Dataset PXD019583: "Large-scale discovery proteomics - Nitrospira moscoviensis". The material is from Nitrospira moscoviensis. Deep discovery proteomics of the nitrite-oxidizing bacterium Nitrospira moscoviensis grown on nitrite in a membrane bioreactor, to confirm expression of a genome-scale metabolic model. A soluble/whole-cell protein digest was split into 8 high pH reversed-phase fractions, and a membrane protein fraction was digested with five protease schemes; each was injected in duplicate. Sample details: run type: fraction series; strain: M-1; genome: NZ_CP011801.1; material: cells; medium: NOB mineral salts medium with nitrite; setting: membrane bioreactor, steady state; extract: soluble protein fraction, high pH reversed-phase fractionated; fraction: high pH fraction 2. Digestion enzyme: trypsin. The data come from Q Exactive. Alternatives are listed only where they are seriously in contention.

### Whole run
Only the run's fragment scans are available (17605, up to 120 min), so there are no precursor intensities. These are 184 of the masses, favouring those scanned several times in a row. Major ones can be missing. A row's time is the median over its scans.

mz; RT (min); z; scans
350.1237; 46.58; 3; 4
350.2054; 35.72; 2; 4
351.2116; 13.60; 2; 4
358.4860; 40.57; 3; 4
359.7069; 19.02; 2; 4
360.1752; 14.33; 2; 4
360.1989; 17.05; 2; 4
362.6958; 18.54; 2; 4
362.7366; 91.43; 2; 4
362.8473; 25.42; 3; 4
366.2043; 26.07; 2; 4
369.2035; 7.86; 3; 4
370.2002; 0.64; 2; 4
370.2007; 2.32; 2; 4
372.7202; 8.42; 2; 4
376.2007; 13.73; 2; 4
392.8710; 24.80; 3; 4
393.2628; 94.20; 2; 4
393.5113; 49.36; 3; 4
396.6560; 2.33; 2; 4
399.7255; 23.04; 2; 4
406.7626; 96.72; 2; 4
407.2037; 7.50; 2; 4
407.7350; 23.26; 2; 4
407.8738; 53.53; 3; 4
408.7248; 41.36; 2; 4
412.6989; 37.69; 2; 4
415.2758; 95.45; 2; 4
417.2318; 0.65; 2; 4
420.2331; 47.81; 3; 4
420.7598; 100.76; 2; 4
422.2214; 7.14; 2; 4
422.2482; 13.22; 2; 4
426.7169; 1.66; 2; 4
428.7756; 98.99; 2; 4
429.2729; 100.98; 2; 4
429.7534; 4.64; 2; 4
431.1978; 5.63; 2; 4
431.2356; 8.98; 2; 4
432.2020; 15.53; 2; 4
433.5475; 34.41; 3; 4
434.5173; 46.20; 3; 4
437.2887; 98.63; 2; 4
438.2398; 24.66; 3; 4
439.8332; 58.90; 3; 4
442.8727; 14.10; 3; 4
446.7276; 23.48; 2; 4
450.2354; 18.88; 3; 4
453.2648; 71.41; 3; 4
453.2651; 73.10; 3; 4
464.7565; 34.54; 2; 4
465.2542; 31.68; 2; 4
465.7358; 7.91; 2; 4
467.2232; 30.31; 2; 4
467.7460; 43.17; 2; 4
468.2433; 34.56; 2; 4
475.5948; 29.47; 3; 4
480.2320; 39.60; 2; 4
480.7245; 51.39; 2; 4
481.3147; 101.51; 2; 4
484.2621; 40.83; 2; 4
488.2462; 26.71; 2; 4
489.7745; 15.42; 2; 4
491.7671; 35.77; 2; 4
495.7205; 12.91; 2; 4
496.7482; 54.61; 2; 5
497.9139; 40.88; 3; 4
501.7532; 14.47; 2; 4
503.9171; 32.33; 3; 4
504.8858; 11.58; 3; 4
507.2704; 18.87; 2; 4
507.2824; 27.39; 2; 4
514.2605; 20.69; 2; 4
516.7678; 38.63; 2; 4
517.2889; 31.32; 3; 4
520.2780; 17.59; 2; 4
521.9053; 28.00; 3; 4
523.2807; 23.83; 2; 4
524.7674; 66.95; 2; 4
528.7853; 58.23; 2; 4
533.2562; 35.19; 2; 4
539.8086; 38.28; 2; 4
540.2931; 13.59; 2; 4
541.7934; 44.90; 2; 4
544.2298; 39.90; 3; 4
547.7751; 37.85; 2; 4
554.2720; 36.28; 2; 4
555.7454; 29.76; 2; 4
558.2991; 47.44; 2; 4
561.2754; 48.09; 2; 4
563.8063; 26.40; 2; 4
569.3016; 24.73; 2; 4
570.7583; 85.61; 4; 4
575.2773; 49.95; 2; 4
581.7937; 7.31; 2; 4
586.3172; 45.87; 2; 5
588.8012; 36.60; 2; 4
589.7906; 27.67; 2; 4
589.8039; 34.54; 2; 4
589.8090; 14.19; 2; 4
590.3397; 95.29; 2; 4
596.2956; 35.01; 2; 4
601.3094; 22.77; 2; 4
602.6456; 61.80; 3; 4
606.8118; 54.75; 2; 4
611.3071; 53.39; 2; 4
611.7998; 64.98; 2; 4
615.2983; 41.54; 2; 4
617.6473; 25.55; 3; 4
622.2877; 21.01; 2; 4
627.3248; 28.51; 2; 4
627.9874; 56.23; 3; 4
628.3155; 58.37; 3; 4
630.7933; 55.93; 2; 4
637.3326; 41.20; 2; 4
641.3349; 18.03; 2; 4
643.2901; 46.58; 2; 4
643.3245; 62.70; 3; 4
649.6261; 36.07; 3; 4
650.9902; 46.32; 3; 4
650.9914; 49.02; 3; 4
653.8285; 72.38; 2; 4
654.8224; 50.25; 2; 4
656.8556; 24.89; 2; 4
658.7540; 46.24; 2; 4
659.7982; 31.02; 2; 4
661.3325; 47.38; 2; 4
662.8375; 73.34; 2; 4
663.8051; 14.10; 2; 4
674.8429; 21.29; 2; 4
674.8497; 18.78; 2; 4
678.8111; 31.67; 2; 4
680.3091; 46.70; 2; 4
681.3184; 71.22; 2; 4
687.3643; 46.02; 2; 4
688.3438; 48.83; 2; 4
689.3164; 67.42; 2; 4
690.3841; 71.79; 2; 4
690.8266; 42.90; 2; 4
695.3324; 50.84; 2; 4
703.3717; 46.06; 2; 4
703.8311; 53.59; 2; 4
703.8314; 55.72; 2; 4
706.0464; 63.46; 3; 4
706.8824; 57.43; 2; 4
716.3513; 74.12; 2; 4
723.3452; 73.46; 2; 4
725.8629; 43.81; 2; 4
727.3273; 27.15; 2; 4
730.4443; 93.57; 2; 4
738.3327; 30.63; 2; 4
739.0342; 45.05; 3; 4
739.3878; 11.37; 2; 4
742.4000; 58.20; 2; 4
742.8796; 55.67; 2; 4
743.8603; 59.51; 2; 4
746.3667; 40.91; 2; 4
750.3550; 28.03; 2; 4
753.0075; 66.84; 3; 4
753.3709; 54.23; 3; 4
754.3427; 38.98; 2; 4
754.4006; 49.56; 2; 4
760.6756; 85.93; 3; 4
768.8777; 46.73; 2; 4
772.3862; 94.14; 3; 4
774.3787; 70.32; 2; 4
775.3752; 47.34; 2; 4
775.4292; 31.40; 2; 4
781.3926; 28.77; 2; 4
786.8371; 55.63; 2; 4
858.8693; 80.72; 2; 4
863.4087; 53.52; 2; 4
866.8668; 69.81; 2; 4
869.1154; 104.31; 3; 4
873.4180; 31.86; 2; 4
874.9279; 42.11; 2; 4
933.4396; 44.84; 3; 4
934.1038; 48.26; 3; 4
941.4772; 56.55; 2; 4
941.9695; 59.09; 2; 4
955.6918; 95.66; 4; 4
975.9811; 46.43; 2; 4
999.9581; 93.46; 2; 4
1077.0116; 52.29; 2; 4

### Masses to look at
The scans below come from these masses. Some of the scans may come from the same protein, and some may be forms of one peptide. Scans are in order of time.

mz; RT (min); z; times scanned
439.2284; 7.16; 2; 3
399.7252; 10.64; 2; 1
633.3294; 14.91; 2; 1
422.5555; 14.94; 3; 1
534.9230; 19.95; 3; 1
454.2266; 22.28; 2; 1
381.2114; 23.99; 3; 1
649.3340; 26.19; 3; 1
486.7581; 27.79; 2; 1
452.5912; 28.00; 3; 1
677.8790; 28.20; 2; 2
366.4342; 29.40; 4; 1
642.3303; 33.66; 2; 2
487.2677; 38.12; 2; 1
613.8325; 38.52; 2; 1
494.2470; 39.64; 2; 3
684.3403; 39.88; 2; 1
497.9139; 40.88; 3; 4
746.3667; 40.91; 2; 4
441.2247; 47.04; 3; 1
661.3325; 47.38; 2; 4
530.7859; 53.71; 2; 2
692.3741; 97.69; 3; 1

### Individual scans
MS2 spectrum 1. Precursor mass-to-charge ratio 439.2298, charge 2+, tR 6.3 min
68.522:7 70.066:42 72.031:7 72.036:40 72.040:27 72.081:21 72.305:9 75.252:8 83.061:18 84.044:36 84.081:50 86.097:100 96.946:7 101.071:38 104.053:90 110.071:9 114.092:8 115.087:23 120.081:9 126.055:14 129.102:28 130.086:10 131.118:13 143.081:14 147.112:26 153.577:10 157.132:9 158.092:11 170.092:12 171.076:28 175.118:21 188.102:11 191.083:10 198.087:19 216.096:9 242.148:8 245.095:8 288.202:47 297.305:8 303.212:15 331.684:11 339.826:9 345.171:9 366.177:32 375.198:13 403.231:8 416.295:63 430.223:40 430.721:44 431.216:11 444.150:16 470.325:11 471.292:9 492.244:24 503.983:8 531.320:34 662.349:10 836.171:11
Ions assigned: y1 +K at 147.112 | y2 +R at 303.212 | y3 +L at 416.295 | y4 +D at 531.320 | y5²⁺ +M at 331.684 | y6²⁺ +S at 375.198 | b2 +QS at 216.096 | b6²⁺ at 366.177 | y1-H2O at 129.102 | y1-NH3 at 130.086 | b2-H2O at 198.087 | b4-H2O at 444.150 | a1 at 101.071 | a2 at 188.102 | prec-H2O²⁺ at 430.223 | immonium Q-NH3 at 84.044 | immonium K-NH3 at 84.081 | immonium L/I at 86.097 | immonium M at 104.053 | prec-H2O²⁺ iso1 at 430.721
Peptide: QSMDLRK 0.99

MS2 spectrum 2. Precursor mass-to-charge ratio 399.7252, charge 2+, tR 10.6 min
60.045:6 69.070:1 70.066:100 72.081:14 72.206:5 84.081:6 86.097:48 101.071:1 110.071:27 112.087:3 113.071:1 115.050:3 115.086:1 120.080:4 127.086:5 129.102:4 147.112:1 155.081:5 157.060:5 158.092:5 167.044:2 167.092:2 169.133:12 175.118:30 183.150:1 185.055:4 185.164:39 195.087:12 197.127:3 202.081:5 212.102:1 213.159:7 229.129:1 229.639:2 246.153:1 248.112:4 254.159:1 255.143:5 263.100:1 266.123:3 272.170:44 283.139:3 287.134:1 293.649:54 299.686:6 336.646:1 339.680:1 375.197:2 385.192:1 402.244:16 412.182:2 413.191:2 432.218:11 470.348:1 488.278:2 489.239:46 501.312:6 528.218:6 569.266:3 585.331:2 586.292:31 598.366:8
Ions assigned: y1 +R at 175.118 | y3 +AE at 375.197 | y4 +G at 432.218 | y5 +G at 489.239 | y6 +P at 586.292 | y6²⁺ at 293.649 | b2 +IV at 213.159 | y1-NH3 at 158.092 | y2-NH3 at 287.134 | y6-NH3 at 569.266 | a2 at 185.164 | int(GG) at 115.050 | int(PG-CO) at 127.086 | int(PG) at 155.081 | int(VP-CO) at 169.133 | int(VP) at 197.127 | int(PGG) at 212.102 | int(PGGA) at 283.139 | int(PGGAE) at 412.182 | immonium P at 70.066 | immonium V at 72.081 | immonium L/I at 86.097 | immonium R-NH3 at 112.087
Peptide: IVPGGAER 0.99

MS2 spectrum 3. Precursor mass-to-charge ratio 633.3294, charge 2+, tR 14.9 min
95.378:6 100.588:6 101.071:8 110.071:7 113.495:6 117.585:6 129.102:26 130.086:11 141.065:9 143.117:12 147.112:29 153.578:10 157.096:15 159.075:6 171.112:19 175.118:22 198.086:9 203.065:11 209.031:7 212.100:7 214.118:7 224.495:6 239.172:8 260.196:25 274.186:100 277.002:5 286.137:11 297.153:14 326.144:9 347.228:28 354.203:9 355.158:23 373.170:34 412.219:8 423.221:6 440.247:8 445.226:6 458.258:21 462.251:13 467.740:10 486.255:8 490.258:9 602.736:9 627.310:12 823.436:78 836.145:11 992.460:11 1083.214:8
Ions assigned: y1 +R at 175.118 | y2 +V at 274.186 | y4 +TD at 490.258 | y5 +H at 627.310 | y7 +PV at 823.436 | y7²⁺ at 412.219 | b2 +VG at 157.096 | b3 +G at 214.118 | b10 at 992.460 | y8-NH3²⁺ at 467.740 | b4-H2O at 297.153 | a2 at 129.102 | int(GT-H2O) at 141.065 | int(GT) at 159.075 | immonium Q at 101.071 | immonium H at 110.071
Peptide: VGGTQPVHTDVR 0.99

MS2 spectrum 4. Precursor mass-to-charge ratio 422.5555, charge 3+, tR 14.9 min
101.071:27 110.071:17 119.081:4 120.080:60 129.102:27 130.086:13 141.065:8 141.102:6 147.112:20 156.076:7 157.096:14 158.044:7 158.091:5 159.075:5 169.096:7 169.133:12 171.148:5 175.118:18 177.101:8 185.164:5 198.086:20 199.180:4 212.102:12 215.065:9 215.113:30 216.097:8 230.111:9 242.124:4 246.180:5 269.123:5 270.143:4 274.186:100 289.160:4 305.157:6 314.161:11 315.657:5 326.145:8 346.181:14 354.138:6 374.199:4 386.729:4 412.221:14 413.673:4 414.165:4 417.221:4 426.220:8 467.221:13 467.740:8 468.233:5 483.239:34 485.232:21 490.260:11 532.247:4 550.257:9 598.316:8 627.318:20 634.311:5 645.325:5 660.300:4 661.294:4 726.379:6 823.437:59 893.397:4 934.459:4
Same neutral mass as scan 3, in a different charge state and at about the same time. The peaks in common include scan 3's b2, y1, y2, y4, y5, y7 and y7²⁺.
Ions assigned: y1 +R at 175.118 | y2 +V at 274.186 | y4 +TD at 490.260 | y5 +H at 627.318 | y5²⁺ at 314.161 | y6 +V at 726.379 | y7 +P at 823.437 | y7²⁺ at 412.221 | b2 +VG at 157.096 | y1-NH3 at 158.091 | y5-H2O²⁺ at 305.157 | y8-NH3²⁺ at 467.740 | a2 at 129.102 | int(GGT-H2O) at 198.086 | int(GGT) at 216.097 | int(HTD) at 354.138 | int(PVHTD) at 550.257 | immonium Q at 101.071 | immonium H at 110.071
Peptide: VGGTQPVHTDVR 0.99

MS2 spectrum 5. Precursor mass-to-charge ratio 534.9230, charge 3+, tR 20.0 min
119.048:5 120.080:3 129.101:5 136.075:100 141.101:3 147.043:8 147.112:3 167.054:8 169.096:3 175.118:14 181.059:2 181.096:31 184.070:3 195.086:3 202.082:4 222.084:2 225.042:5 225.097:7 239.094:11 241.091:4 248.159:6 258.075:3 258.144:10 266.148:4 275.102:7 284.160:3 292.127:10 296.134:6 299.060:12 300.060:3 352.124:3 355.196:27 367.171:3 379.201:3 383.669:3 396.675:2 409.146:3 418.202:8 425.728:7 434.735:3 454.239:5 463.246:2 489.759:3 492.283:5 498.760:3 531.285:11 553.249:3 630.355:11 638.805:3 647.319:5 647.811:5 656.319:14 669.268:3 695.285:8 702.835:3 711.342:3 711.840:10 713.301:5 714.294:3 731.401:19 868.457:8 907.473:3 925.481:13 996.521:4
Ions assigned: y1 +R at 175.118 | y3 +NE at 418.202 | y4 +I at 531.285 | y4²⁺ at 266.148 | y5 +V at 630.355 | y6 +T at 731.401 | y7 +H at 868.457 | y7²⁺ at 434.735 | y8 +G at 925.481 | y8²⁺ at 463.246 | y9 +A at 996.521 | y9²⁺ at 498.760 | y13²⁺ at 656.319 | b2 +YQ at 292.127 | y7-H2O²⁺ at 425.728 | y8-H2O at 907.473 | y8-H2O²⁺ at 454.239 | y9-H2O²⁺ at 489.759 | y13-H2O²⁺ at 647.319 | y13-NH3²⁺ at 647.811 | y14-H2O²⁺ at 711.342 | y14-NH3²⁺ at 711.840 | b2-NH3 at 275.102 | int(SN-H2O) at 184.070 | int(GH) at 195.086 | int(SN) at 202.082 | int(GHT) at 296.134 | int(AGHT) at 367.171 | immonium Y at 136.075
Peptide: YQGGSNAGHTVINER 0.99

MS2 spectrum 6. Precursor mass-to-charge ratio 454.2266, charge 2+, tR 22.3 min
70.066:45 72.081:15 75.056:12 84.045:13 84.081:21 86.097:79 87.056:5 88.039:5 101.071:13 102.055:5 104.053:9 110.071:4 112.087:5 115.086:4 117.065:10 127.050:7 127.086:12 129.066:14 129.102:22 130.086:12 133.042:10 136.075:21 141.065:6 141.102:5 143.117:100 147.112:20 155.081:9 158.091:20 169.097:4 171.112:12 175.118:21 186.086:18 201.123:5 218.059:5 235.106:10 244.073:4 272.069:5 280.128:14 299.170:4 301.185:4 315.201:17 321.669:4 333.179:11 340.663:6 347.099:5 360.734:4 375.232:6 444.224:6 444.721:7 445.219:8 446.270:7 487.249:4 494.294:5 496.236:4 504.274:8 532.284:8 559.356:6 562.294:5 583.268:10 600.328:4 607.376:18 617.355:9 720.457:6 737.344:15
Ions assigned: y1 +K at 147.112 | y3 +AD at 333.179 | y4 +Y at 496.236 | y5 +S at 583.268 | y6²⁺ +P at 340.663 | y7 +G at 737.344 | b2 +GI at 171.112 | y1-H2O at 129.102 | y1-NH3 at 130.086 | a2 at 143.117 | prec-H2O²⁺ at 445.219 | int(GP-CO) at 127.086 | int(GP) at 155.081 | int(YA) at 235.106 | immonium P at 70.066 | immonium K-NH3 at 84.081 | immonium L/I at 86.097 | immonium D at 88.039 | immonium Y at 136.075
Peptide: GIGPSYADK 0.99

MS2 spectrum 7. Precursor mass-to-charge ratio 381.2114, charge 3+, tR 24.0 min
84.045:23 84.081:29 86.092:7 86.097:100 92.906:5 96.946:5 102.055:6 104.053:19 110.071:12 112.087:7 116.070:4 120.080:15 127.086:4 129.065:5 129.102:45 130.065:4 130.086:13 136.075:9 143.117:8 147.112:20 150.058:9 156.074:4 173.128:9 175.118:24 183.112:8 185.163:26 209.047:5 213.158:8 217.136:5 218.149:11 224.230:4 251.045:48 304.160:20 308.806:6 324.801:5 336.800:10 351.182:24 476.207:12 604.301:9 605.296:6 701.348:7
Ions assigned: y1 +R at 175.118 | y2 +E at 304.160 | y4 +GD at 476.207 | y5 +K at 604.301 | y6 +P at 701.348 | y6²⁺ at 351.182 | b2 +LV at 213.158 | a2 at 185.163 | immonium E-H2O at 84.045 | immonium K-NH3 at 84.081 | immonium L/I at 86.097 | immonium E at 102.055 | immonium R-NH3 at 112.087
Peptide: LVIDPKGDER 0.99

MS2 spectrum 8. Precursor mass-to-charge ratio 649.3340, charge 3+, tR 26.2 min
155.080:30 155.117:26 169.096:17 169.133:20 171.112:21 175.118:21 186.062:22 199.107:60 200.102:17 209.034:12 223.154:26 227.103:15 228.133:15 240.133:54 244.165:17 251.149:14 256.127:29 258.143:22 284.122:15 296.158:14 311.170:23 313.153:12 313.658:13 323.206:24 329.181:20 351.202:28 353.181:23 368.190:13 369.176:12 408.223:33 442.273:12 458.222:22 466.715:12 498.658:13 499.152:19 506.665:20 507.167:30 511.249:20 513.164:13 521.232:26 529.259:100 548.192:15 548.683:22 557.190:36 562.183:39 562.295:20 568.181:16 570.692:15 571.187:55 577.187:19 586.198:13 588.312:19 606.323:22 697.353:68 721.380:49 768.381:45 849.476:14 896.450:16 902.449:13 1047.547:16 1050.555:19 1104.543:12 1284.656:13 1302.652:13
Ions assigned: y8 at 721.380 | y9 +K at 849.476 | y11 +NS at 1050.555 | b2 +KE at 258.143 | b4 +EA at 458.222 | b5 +A at 529.259 | b6²⁺ +P at 313.658 | b7 +A at 697.353 | b8 +A at 768.381 | b9 +Q at 896.450 | y2-H2O at 199.107 | y3-H2O at 296.158 | y4-H2O at 353.181 | y7-H2O at 606.323 | y14-H2O at 1302.652 | b2-H2O at 240.133 | b3-H2O at 369.176 | b5-H2O at 511.249 | b5-H2O²⁺ at 256.127 | int(AAPA) at 311.170 | int(PGPV) at 351.202 | int(PAAQ) at 368.190 | int(PGPVG) at 408.223
Peptide: KEEAAPAAQNSKPGPVGPTP 0.90

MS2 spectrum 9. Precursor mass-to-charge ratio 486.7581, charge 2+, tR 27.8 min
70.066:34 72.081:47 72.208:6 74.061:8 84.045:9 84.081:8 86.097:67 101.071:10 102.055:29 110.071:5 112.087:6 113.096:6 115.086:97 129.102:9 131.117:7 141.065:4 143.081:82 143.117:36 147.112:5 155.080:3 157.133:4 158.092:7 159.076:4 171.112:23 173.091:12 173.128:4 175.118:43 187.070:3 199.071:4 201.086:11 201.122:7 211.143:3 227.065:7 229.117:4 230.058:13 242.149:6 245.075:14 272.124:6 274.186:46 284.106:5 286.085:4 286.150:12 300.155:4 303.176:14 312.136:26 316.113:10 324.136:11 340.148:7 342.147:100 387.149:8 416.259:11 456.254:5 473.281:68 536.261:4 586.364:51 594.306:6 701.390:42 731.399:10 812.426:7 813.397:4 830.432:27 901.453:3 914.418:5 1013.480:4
Ions assigned: y1 +R at 175.118 | y2 +Q at 303.176 | y3 +L at 416.259 | y4 +G at 473.281 | y5 +L at 586.364 | y6 +D at 701.390 | y7 +E at 830.432 | b2 +AA at 143.081 | b3 +E at 272.124 | b4 +D at 387.149 | y1-NH3 at 158.092 | y2-NH3 at 286.150 | y4-NH3 at 456.254 | y7-H2O at 812.426 | a2 at 115.086 | int(LG-CO) at 143.117 | int(LG) at 171.112 | int(AE-CO) at 173.091 | int(AE) at 201.086 | int(DL-CO) at 201.122 | int(ED-H2O) at 227.065 | int(DL) at 229.117 | int(LQ) at 242.149 | int(ED) at 245.075 | int(AED) at 316.113 | immonium E-H2O at 84.045 | immonium L/I at 86.097 | immonium Q at 101.071 | immonium E at 102.055 | immonium R-NH3 at 112.087
Peptide: AAEDLGLQR 0.99

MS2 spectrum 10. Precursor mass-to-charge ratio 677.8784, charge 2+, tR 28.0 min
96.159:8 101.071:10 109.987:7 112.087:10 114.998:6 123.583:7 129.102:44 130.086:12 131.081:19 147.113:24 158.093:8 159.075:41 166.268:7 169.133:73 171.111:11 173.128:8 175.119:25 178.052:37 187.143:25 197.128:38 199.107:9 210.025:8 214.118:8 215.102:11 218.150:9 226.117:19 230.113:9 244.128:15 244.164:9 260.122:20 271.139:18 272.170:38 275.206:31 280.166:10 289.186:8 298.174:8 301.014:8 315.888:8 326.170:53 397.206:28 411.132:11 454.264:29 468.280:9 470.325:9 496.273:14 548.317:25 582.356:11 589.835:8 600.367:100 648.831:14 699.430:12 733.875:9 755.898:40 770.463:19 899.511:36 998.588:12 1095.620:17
Ions assigned: y1 +K at 147.113 | y2 +K at 275.206 | y5 +PLD at 600.367 | y6 +V at 699.430 | y7 +A at 770.463 | y8 +E at 899.511 | y9 +V at 998.588 | y10 +P at 1095.620 | y10²⁺ at 548.317 | b2 +SA at 159.075 | b3 +T at 260.122 | y1-H2O at 129.102 | y1-NH3 at 130.086 | y5-H2O at 582.356 | y11-H2O²⁺ at 589.835 | a2 at 131.081 | int(TPV-H2O) at 280.166 | int(TPV) at 298.174 | int(PVE) at 326.170 | int(PVEA) at 397.206 | int(PLDK) at 454.264 | int(PVEAV) at 496.273
Peptide: SATPVEAVPLDKK 0.99

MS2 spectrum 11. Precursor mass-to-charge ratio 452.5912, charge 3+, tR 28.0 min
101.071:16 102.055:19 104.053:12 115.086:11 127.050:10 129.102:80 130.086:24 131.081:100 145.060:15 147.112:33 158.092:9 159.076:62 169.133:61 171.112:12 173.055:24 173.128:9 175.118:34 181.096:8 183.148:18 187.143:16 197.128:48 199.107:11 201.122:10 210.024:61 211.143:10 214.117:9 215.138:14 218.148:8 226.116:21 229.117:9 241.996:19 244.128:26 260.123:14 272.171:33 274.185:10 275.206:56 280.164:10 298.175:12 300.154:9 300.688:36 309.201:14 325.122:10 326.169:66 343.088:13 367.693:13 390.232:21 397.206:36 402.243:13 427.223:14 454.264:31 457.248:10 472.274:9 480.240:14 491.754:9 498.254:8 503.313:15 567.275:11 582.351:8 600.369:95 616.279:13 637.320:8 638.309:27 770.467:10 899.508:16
Ions assigned: y1 +K at 147.112 | y2 +K at 275.206 | y3 +D at 390.232 | y4 +L at 503.313 | y5 +P at 600.369 | y5²⁺ at 300.688 | y7 +AV at 770.467 | y8 +E at 899.508 | b2 +SA at 159.076 | b3 +T at 260.123 | y1-H2O at 129.102 | y1-NH3 at 130.086 | y5-H2O at 582.351 | b6-H2O at 567.275 | b7-H2O at 638.309 | a2 at 131.081 | int(TPV-H2O) at 280.164 | int(TPV) at 298.175 | int(VEA) at 300.154 | int(PVE) at 326.169 | int(PVEA) at 397.206 | int(PLDK) at 454.264 | immonium E at 102.055
Peptide: SATPVEAVPLDKK as its M+1 isotope 0.99

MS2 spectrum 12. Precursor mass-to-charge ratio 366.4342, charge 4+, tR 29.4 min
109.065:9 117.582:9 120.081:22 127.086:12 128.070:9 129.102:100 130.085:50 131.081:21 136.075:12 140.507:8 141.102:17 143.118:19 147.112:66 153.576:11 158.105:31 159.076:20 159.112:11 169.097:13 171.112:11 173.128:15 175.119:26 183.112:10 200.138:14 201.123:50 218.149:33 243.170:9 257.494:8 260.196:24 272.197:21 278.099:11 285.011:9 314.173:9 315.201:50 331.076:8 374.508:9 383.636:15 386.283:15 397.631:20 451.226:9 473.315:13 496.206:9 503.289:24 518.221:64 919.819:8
Ions assigned: no ion series assigned
Peptide: no peptide assigned

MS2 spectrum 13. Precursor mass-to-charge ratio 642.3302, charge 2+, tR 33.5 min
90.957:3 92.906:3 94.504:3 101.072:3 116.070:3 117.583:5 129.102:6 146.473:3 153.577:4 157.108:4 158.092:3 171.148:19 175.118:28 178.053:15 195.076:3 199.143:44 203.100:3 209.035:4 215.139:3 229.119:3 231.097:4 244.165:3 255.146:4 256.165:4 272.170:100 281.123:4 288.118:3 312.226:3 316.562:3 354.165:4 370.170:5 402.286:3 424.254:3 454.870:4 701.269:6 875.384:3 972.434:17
Ions assigned: y1 +R at 175.118 | y2 +P at 272.170 | y8 at 875.384 | y9 +P at 972.434 | b2 +VV at 199.143 | b3 +I at 312.226 | y1-H2O at 157.108 | y1-NH3 at 158.092 | y2-NH3 at 255.146 | y3-NH3 at 370.170 | a2 at 171.148 | int(ASE) at 288.118
Peptide: VVIPSNASEDPR 0.90

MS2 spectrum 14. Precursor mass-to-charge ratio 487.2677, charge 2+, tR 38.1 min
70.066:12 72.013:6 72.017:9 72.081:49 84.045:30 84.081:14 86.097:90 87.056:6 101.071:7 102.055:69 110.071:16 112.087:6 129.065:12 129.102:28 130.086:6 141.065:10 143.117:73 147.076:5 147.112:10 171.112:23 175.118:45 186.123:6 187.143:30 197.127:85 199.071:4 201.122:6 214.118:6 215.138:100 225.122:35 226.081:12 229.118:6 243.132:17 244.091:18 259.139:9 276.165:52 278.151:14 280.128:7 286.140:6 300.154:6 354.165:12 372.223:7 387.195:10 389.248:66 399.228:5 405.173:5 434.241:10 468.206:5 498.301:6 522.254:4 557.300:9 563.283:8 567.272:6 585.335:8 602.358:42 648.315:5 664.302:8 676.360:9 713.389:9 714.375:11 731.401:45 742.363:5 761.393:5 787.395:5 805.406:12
Ions assigned: y1 +R at 175.118 | y2 +T at 276.165 | y3 +L at 389.248 | y5 +NV at 602.358 | y6 +E at 731.401 | b2 +EL at 243.132 | y2-NH3 at 259.139 | y3-NH3 at 372.223 | y5-NH3 at 585.335 | y6-H2O at 713.389 | y6-NH3 at 714.375 | b2-H2O at 225.122 | b3-H2O at 354.165 | b4-H2O at 468.206 | b5-H2O at 567.272 | a1 at 102.055 | a2 at 215.138 | int(NV-CO) at 186.123 | int(NV) at 214.118 | int(EN-H2O) at 226.081 | int(EN) at 244.091 | immonium V at 72.081 | immonium E-H2O at 84.045 | immonium L/I at 86.097 | immonium N at 87.056 | immonium R-NH3 at 112.087
Peptide: ELENVLTR 0.99
Probably co-isolated: AVEIEGVMK, 2+, precursor 488.26. Ions: y1 at 147.112 | b2 at 171.112 | y2 at 278.151 | b3 at 300.154 | y4 at 434.241 | y5 at 563.283 | y7 at 805.406

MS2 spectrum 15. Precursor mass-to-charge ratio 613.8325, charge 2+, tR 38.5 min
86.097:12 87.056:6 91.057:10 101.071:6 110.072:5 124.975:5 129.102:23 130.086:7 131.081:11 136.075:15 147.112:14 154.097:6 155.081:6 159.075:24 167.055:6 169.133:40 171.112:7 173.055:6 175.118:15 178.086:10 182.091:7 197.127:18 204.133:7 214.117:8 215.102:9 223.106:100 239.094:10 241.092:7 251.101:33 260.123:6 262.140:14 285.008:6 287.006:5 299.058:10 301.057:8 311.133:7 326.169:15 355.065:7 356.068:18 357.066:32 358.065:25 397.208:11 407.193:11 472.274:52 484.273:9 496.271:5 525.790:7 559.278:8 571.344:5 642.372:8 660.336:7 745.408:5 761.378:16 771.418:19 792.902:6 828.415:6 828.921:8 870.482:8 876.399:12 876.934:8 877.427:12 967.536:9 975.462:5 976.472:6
Compared with scan 10, the neutral mass is about 128.09 Da lighter. The peaks in common include that scan's b2, b3 and y1. Shifted by that mass: that scan's y5 to 472.274 (y4 here), y6 to 571.344 (y5 here), y7 to 642.372 (y6 here), y8 to 771.418 (y7 here), y9 to 870.482 (y8 here).
Ions assigned: y1 +K at 147.112 | y2 +D at 262.140 | y4 +PL at 472.274 | y5 +V at 571.344 | y6 +A at 642.372 | y7 +E at 771.418 | y8 +V at 870.482 | y9 +P at 967.536 | y9²⁺ at 484.273 | b2 +SA at 159.075 | b3 +T at 260.123 | y1-H2O at 129.102 | y1-NH3 at 130.086 | y10-H2O²⁺ at 525.790 | a2 at 131.081 | int(PVE) at 326.169 | int(PVEA) at 397.208 | int(PVEAV) at 496.271 | immonium L/I at 86.097
Peptide: SATPVEAVPLDK 0.99

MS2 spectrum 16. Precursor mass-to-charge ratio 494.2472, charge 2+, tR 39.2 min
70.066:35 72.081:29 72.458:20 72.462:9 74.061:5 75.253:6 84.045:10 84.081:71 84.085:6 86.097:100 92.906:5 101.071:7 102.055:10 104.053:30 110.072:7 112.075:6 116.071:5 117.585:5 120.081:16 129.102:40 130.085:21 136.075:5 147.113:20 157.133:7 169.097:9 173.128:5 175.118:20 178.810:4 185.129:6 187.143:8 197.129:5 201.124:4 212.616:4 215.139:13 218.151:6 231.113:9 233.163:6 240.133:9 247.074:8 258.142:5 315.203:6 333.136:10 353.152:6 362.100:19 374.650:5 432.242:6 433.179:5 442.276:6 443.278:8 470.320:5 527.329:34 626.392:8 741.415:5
Ions assigned: y1 +R at 175.118 | y5 at 527.329 | y6 +V at 626.392 | y7 +D at 741.415 | b2 +MD at 247.074 | b3 +D at 362.100 | int(AL-CO) at 157.133 | int(PA) at 169.097 | int(AL) at 185.129 | int(VP) at 197.129 | immonium P at 70.066 | immonium V at 72.081 | immonium L/I at 86.097 | immonium M at 104.053
Peptide: MDDVPALAR 0.95

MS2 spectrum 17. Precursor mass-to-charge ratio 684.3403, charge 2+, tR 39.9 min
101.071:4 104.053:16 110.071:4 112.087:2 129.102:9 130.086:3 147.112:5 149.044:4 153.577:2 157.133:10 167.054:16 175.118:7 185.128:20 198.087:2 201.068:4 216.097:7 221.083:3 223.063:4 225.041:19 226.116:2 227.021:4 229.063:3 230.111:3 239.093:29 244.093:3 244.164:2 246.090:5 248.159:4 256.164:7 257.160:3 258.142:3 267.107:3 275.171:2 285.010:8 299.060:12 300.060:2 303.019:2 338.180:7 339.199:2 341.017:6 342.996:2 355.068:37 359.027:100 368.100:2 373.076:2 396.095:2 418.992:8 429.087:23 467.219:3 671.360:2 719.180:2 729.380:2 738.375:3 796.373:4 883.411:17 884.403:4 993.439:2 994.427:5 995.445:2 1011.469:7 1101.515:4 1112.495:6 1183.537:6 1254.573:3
Ions assigned: y1 +R at 175.118 | y2 +Y at 338.180 | y3 +E at 467.219 | y6 +LSE at 796.373 | y7 +S at 883.411 | y8 +Q at 1011.469 | y10 +AT at 1183.537 | y11 +A at 1254.573 | b2 +IA at 185.128 | b3 +A at 256.164 | y8-NH3 at 994.427 | b4-H2O at 339.199 | a2 at 157.133 | immonium Q at 101.071 | immonium R-NH3 at 112.087
Peptide: IAATQSLSEEYR 0.99

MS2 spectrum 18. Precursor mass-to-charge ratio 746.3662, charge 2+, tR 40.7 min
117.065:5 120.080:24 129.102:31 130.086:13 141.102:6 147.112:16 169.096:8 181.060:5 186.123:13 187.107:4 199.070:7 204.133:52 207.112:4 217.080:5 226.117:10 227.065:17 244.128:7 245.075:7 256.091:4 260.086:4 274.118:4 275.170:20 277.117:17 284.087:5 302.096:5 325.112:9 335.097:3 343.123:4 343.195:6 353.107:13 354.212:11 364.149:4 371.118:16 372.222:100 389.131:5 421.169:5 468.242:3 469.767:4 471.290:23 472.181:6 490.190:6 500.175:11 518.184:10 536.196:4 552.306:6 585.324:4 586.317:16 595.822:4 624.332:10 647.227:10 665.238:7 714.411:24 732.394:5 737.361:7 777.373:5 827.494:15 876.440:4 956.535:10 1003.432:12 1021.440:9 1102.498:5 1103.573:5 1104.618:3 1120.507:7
Ions assigned: y1 +K at 147.112 | y2 +G at 204.133 | y3 +A at 275.170 | y4 +P at 372.222 | y5 +V at 471.290 | y6 +D at 586.317 | y7 +K at 714.411 | y8 +I at 827.494 | y9 +E at 956.535 | y10²⁺ +F at 552.306 | y11²⁺ +S at 595.822 | y12²⁺ +G at 624.332 | b2 +ED at 245.075 | b3 +G at 302.096 | b4 +S at 389.131 | b5 +F at 536.196 | b6 +E at 665.238 | b9 +IKD at 1021.440 | b10 +V at 1120.507 | y1-H2O at 129.102 | y1-NH3 at 130.086 | y2-H2O at 186.123 | y2-NH3 at 187.107 | y4-H2O at 354.212 | y9-H2O²⁺ at 469.767 | b2-H2O at 227.065 | b3-H2O at 284.087 | b4-H2O at 371.118 | b5-H2O at 518.184 | b6-H2O at 647.227 | b9-H2O at 1003.432 | b10-H2O at 1102.498 | a2 at 217.080 | prec-H2O²⁺ at 737.361 | int(PA-CO) at 141.102 | int(PA) at 169.096 | int(PAG) at 226.117 | int(KD) at 244.128 | int(DGS) at 260.086 | int(FE) at 277.117 | int(KDV) at 343.195 | int(SFE) at 364.149 | int(GSFE) at 421.169 | immonium F at 120.080
Peptide: EDGSFEIKDVPAGK 0.99

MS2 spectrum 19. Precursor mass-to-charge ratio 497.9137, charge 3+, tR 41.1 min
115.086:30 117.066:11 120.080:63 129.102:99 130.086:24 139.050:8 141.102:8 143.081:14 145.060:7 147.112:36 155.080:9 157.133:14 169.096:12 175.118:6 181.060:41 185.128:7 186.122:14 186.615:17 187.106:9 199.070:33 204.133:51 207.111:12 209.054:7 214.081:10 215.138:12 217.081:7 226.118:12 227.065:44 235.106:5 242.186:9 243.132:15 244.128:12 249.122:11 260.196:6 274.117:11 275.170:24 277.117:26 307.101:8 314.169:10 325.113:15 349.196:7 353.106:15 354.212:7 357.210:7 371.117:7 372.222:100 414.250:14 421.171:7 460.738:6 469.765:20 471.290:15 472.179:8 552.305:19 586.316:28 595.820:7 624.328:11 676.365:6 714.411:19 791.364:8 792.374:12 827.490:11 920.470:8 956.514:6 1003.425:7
Same neutral mass as scan 18, in a different charge state and at about the same time. The peaks in common include that scan's y4, y5, y6, y7, y8, y10²⁺, y11²⁺ and y12²⁺.
Ions assigned: y1 +K at 147.112 | y2 +G at 204.133 | y3 +A at 275.170 | y4 +P at 372.222 | y4²⁺ at 186.615 | y5 +V at 471.290 | y6 +D at 586.316 | y7 +K at 714.411 | y8 +I at 827.490 | y8²⁺ at 414.250 | y10²⁺ +FE at 552.305 | y11²⁺ +S at 595.820 | y12²⁺ +G at 624.328 | y1-H2O at 129.102 | y1-NH3 at 130.086 | y2-H2O at 186.122 | y2-NH3 at 187.106 | y4-H2O at 354.212 | y7-NH3²⁺ at 349.196 | y9-H2O²⁺ at 469.765 | b2-H2O at 227.065 | b4-H2O at 371.117 | b9-H2O at 1003.425 | a2 at 217.081 | int(GS-CO) at 117.066 | int(PA-CO) at 141.102 | int(GS) at 145.060 | int(PA) at 169.096 | int(SF-CO) at 207.111 | int(EI-CO) at 215.138 | int(PAG) at 226.118 | int(SF) at 235.106 | int(IK) at 242.186 | int(EI) at 243.132 | int(KD) at 244.128 | int(FE-CO) at 249.122 | int(FE) at 277.117 | int(IKD) at 357.210 | int(GSFE) at 421.171 | immonium F at 120.080
Peptide: EDGSFEIKDVPAGK 0.99

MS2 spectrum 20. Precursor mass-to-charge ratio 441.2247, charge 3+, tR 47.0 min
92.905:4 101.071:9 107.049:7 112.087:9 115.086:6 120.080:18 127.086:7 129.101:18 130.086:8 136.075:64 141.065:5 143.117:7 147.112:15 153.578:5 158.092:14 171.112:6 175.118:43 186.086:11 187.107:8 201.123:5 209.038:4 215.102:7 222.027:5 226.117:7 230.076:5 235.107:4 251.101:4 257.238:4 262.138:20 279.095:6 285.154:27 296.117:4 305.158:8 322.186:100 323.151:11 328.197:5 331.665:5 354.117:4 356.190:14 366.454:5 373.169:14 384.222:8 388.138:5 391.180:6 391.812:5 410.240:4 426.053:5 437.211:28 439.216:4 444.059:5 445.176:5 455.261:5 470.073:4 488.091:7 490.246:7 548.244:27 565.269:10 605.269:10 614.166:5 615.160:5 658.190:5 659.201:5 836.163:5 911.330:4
Ions assigned: y1 +K at 147.112 | y2 +D at 262.138 | y3 +E at 391.180 | y4 +V at 490.246 | y5 +D at 605.269 | b2 +NA at 186.086 | b3 +V at 285.154 | b4 +V at 384.222 | b5 +A at 455.261 | y1-H2O at 129.101 | y1-NH3 at 130.086 | y3-H2O at 373.169 | a2 at 158.092 | immonium Y at 136.075
Peptide: NAVVAVYDVEDK 0.99

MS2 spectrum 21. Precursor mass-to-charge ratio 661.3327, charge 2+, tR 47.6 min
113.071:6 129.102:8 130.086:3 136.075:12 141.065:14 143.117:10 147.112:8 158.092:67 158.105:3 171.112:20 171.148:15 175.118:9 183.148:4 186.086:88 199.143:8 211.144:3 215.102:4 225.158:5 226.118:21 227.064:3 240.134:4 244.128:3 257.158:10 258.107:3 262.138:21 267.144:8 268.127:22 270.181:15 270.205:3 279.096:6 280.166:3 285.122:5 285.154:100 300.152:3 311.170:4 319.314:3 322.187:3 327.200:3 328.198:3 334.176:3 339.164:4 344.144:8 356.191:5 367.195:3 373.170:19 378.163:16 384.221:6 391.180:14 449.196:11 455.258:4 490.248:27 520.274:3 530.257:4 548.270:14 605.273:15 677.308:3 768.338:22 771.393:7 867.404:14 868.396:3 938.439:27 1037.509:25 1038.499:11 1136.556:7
Same neutral mass as scan 20, in a different charge state. Recurring here: that scan's b3, b4, b5, y1, y2, y3, y4 and y5.
Ions assigned: y1 +K at 147.112 | y2 +D at 262.138 | y3 +E at 391.180 | y4 +V at 490.248 | y5 +D at 605.273 | y6 +Y at 768.338 | y7 +V at 867.404 | y8 +A at 938.439 | y9 +V at 1037.509 | b2 +NA at 186.086 | b3 +V at 285.154 | b4 +V at 384.221 | b5 +A at 455.258 | y1-H2O at 129.102 | y1-NH3 at 130.086 | y2-H2O at 244.128 | y3-H2O at 373.170 | b3-H2O at 267.144 | b3-NH3 at 268.127 | b4-NH3 at 367.195 | a2 at 158.092 | a3 at 257.158 | int(AV-CO) at 143.117 | int(AV) at 171.112 | int(VV-CO) at 171.148 | int(VV) at 199.143 | int(DV) at 215.102 | int(AVV) at 270.181 | int(YD) at 279.096 | int(AVY) at 334.176 | int(DVE) at 344.144 | int(VYD) at 378.163 | immonium Y at 136.075
Peptide: NAVVAVYDVEDK 0.99

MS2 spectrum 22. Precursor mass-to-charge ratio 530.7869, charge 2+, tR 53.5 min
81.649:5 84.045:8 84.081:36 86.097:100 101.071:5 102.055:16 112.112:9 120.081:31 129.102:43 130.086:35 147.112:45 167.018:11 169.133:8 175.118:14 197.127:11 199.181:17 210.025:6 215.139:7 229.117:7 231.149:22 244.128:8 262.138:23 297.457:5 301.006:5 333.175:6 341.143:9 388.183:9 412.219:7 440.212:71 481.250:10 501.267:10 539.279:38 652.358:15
Ions assigned: no ion series assigned
Peptide: unidentified

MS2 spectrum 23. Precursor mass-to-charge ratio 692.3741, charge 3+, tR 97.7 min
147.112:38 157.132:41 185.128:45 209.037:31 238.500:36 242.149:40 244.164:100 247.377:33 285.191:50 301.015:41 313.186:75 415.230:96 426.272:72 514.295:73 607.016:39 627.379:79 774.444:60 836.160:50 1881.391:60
Ions assigned: y1 +K at 147.112 | y2 +P at 244.164 | y4 +GN at 415.230 | y5 +V at 514.295 | y6 +L at 627.379 | y7 +F at 774.444 | b2 +LA at 185.128 | b3 +G at 242.149 | b4 +A at 313.186 | b5 +I at 426.272 | a2 at 157.132 | a4 at 285.191
Peptide: LAGAILAETEGQFFLVGNPK 0.99

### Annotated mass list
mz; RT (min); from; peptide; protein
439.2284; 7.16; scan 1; QSMDLRK; ANTAR domain-containing protein (A0A0K2GAP7)
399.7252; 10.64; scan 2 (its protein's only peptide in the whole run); IVPGGAER; ispD (rests on one peptide)
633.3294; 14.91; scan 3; VGGTQPVHTDVR; Sigma-54 dependent transcriptional regulator (A0A0K2GEB8)
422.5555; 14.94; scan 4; VGGTQPVHTDVR; Sigma-54 dependent transcriptional regulator (A0A0K2GEB8)
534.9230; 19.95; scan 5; YQGGSNAGHTVINER; purA
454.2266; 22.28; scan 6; GIGPSYADK; purA
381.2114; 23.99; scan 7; LVIDPKGDER; Precorrin-3B C(17)-methyltransferase (A0A0K2GAY4)
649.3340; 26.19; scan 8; KEEAAPAAQNSKPGPVGPTP; Uncharacterized protein (A0A0K2G8B8)
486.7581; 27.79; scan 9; AAEDLGLQR; Sigma-54 dependent transcriptional regulator (A0A0K2GEB8)
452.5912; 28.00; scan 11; SATPVEAVPLDKK as its M+1 isotope; Uncharacterized protein (A0A0K2G8B8)
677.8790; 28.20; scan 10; SATPVEAVPLDKK; Uncharacterized protein (A0A0K2G8B8)
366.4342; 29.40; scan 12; unassigned; -
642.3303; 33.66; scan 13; VVIPSNASEDPR; ANTAR domain-containing protein (A0A0K2GAP7)
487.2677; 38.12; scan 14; ELENVLTR; Sigma-54 dependent transcriptional regulator (A0A0K2GEB8)
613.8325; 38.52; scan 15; SATPVEAVPLDK; Uncharacterized protein (A0A0K2G8B8)
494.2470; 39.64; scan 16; MDDVPALAR; Sigma-54 dependent transcriptional regulator (A0A0K2GEB8)
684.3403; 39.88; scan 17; IAATQSLSEEYR; ANTAR domain-containing protein (A0A0K2GAP7)
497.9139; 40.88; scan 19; EDGSFEIKDVPAGK; Rhamnogalacturonan lyase domain-containing protein (A0A0K2GHF5)
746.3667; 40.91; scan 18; EDGSFEIKDVPAGK; Rhamnogalacturonan lyase domain-containing protein (A0A0K2GHF5)
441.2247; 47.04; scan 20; NAVVAVYDVEDK; Rhamnogalacturonan lyase domain-containing protein (A0A0K2GHF5)
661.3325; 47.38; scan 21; NAVVAVYDVEDK; Rhamnogalacturonan lyase domain-containing protein (A0A0K2GHF5)
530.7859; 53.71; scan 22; unassigned; -
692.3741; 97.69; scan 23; LAGAILAETEGQFFLVGNPK; Precorrin-3B C(17)-methyltransferase (A0A0K2GAY4)

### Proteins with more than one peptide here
- Scans 1, 13 and 17: 3 peptides of ANTAR domain-containing protein (NITMOv2_1249, A0A0K2GAP7). These scans cover residues 105-116, 241-252 and 390-396 of its 420 residues.
- Scans 3, 4, 9, 14 and 16: 4 peptides of Sigma-54 dependent transcriptional regulator (NITMOv2_2895, A0A0K2GEB8). These scans cover residues 278-289, 329-337, 373-380 and 442-450 of its 478 residues.
- Scans 5 and 6: 2 peptides of Adenylosuccinate synthetase (purA, A0A0K2GHK8). These scans cover residues 33-47 and 132-140 of its 438 residues.
- Scans 7 and 23: 2 peptides of Precorrin-3B C(17)-methyltransferase (NITMOv2_1600, A0A0K2GAY4). These scans cover residues 7-26 and 97-106 of its 137 residues.
- Scans 8, 10, 11 and 15: 3 peptides of Uncharacterized protein (NITMOv2_0744, A0A0K2G8B8). These scans cover residues 344-356 and 647-666 of its 666 residues.
- Scans 18, 19, 20 and 21: 2 peptides of Rhamnogalacturonan lyase domain-containing protein (NITMOv2_3655, A0A0K2GHF5). These scans cover residues 85-96 and 217-230 of its 265 residues.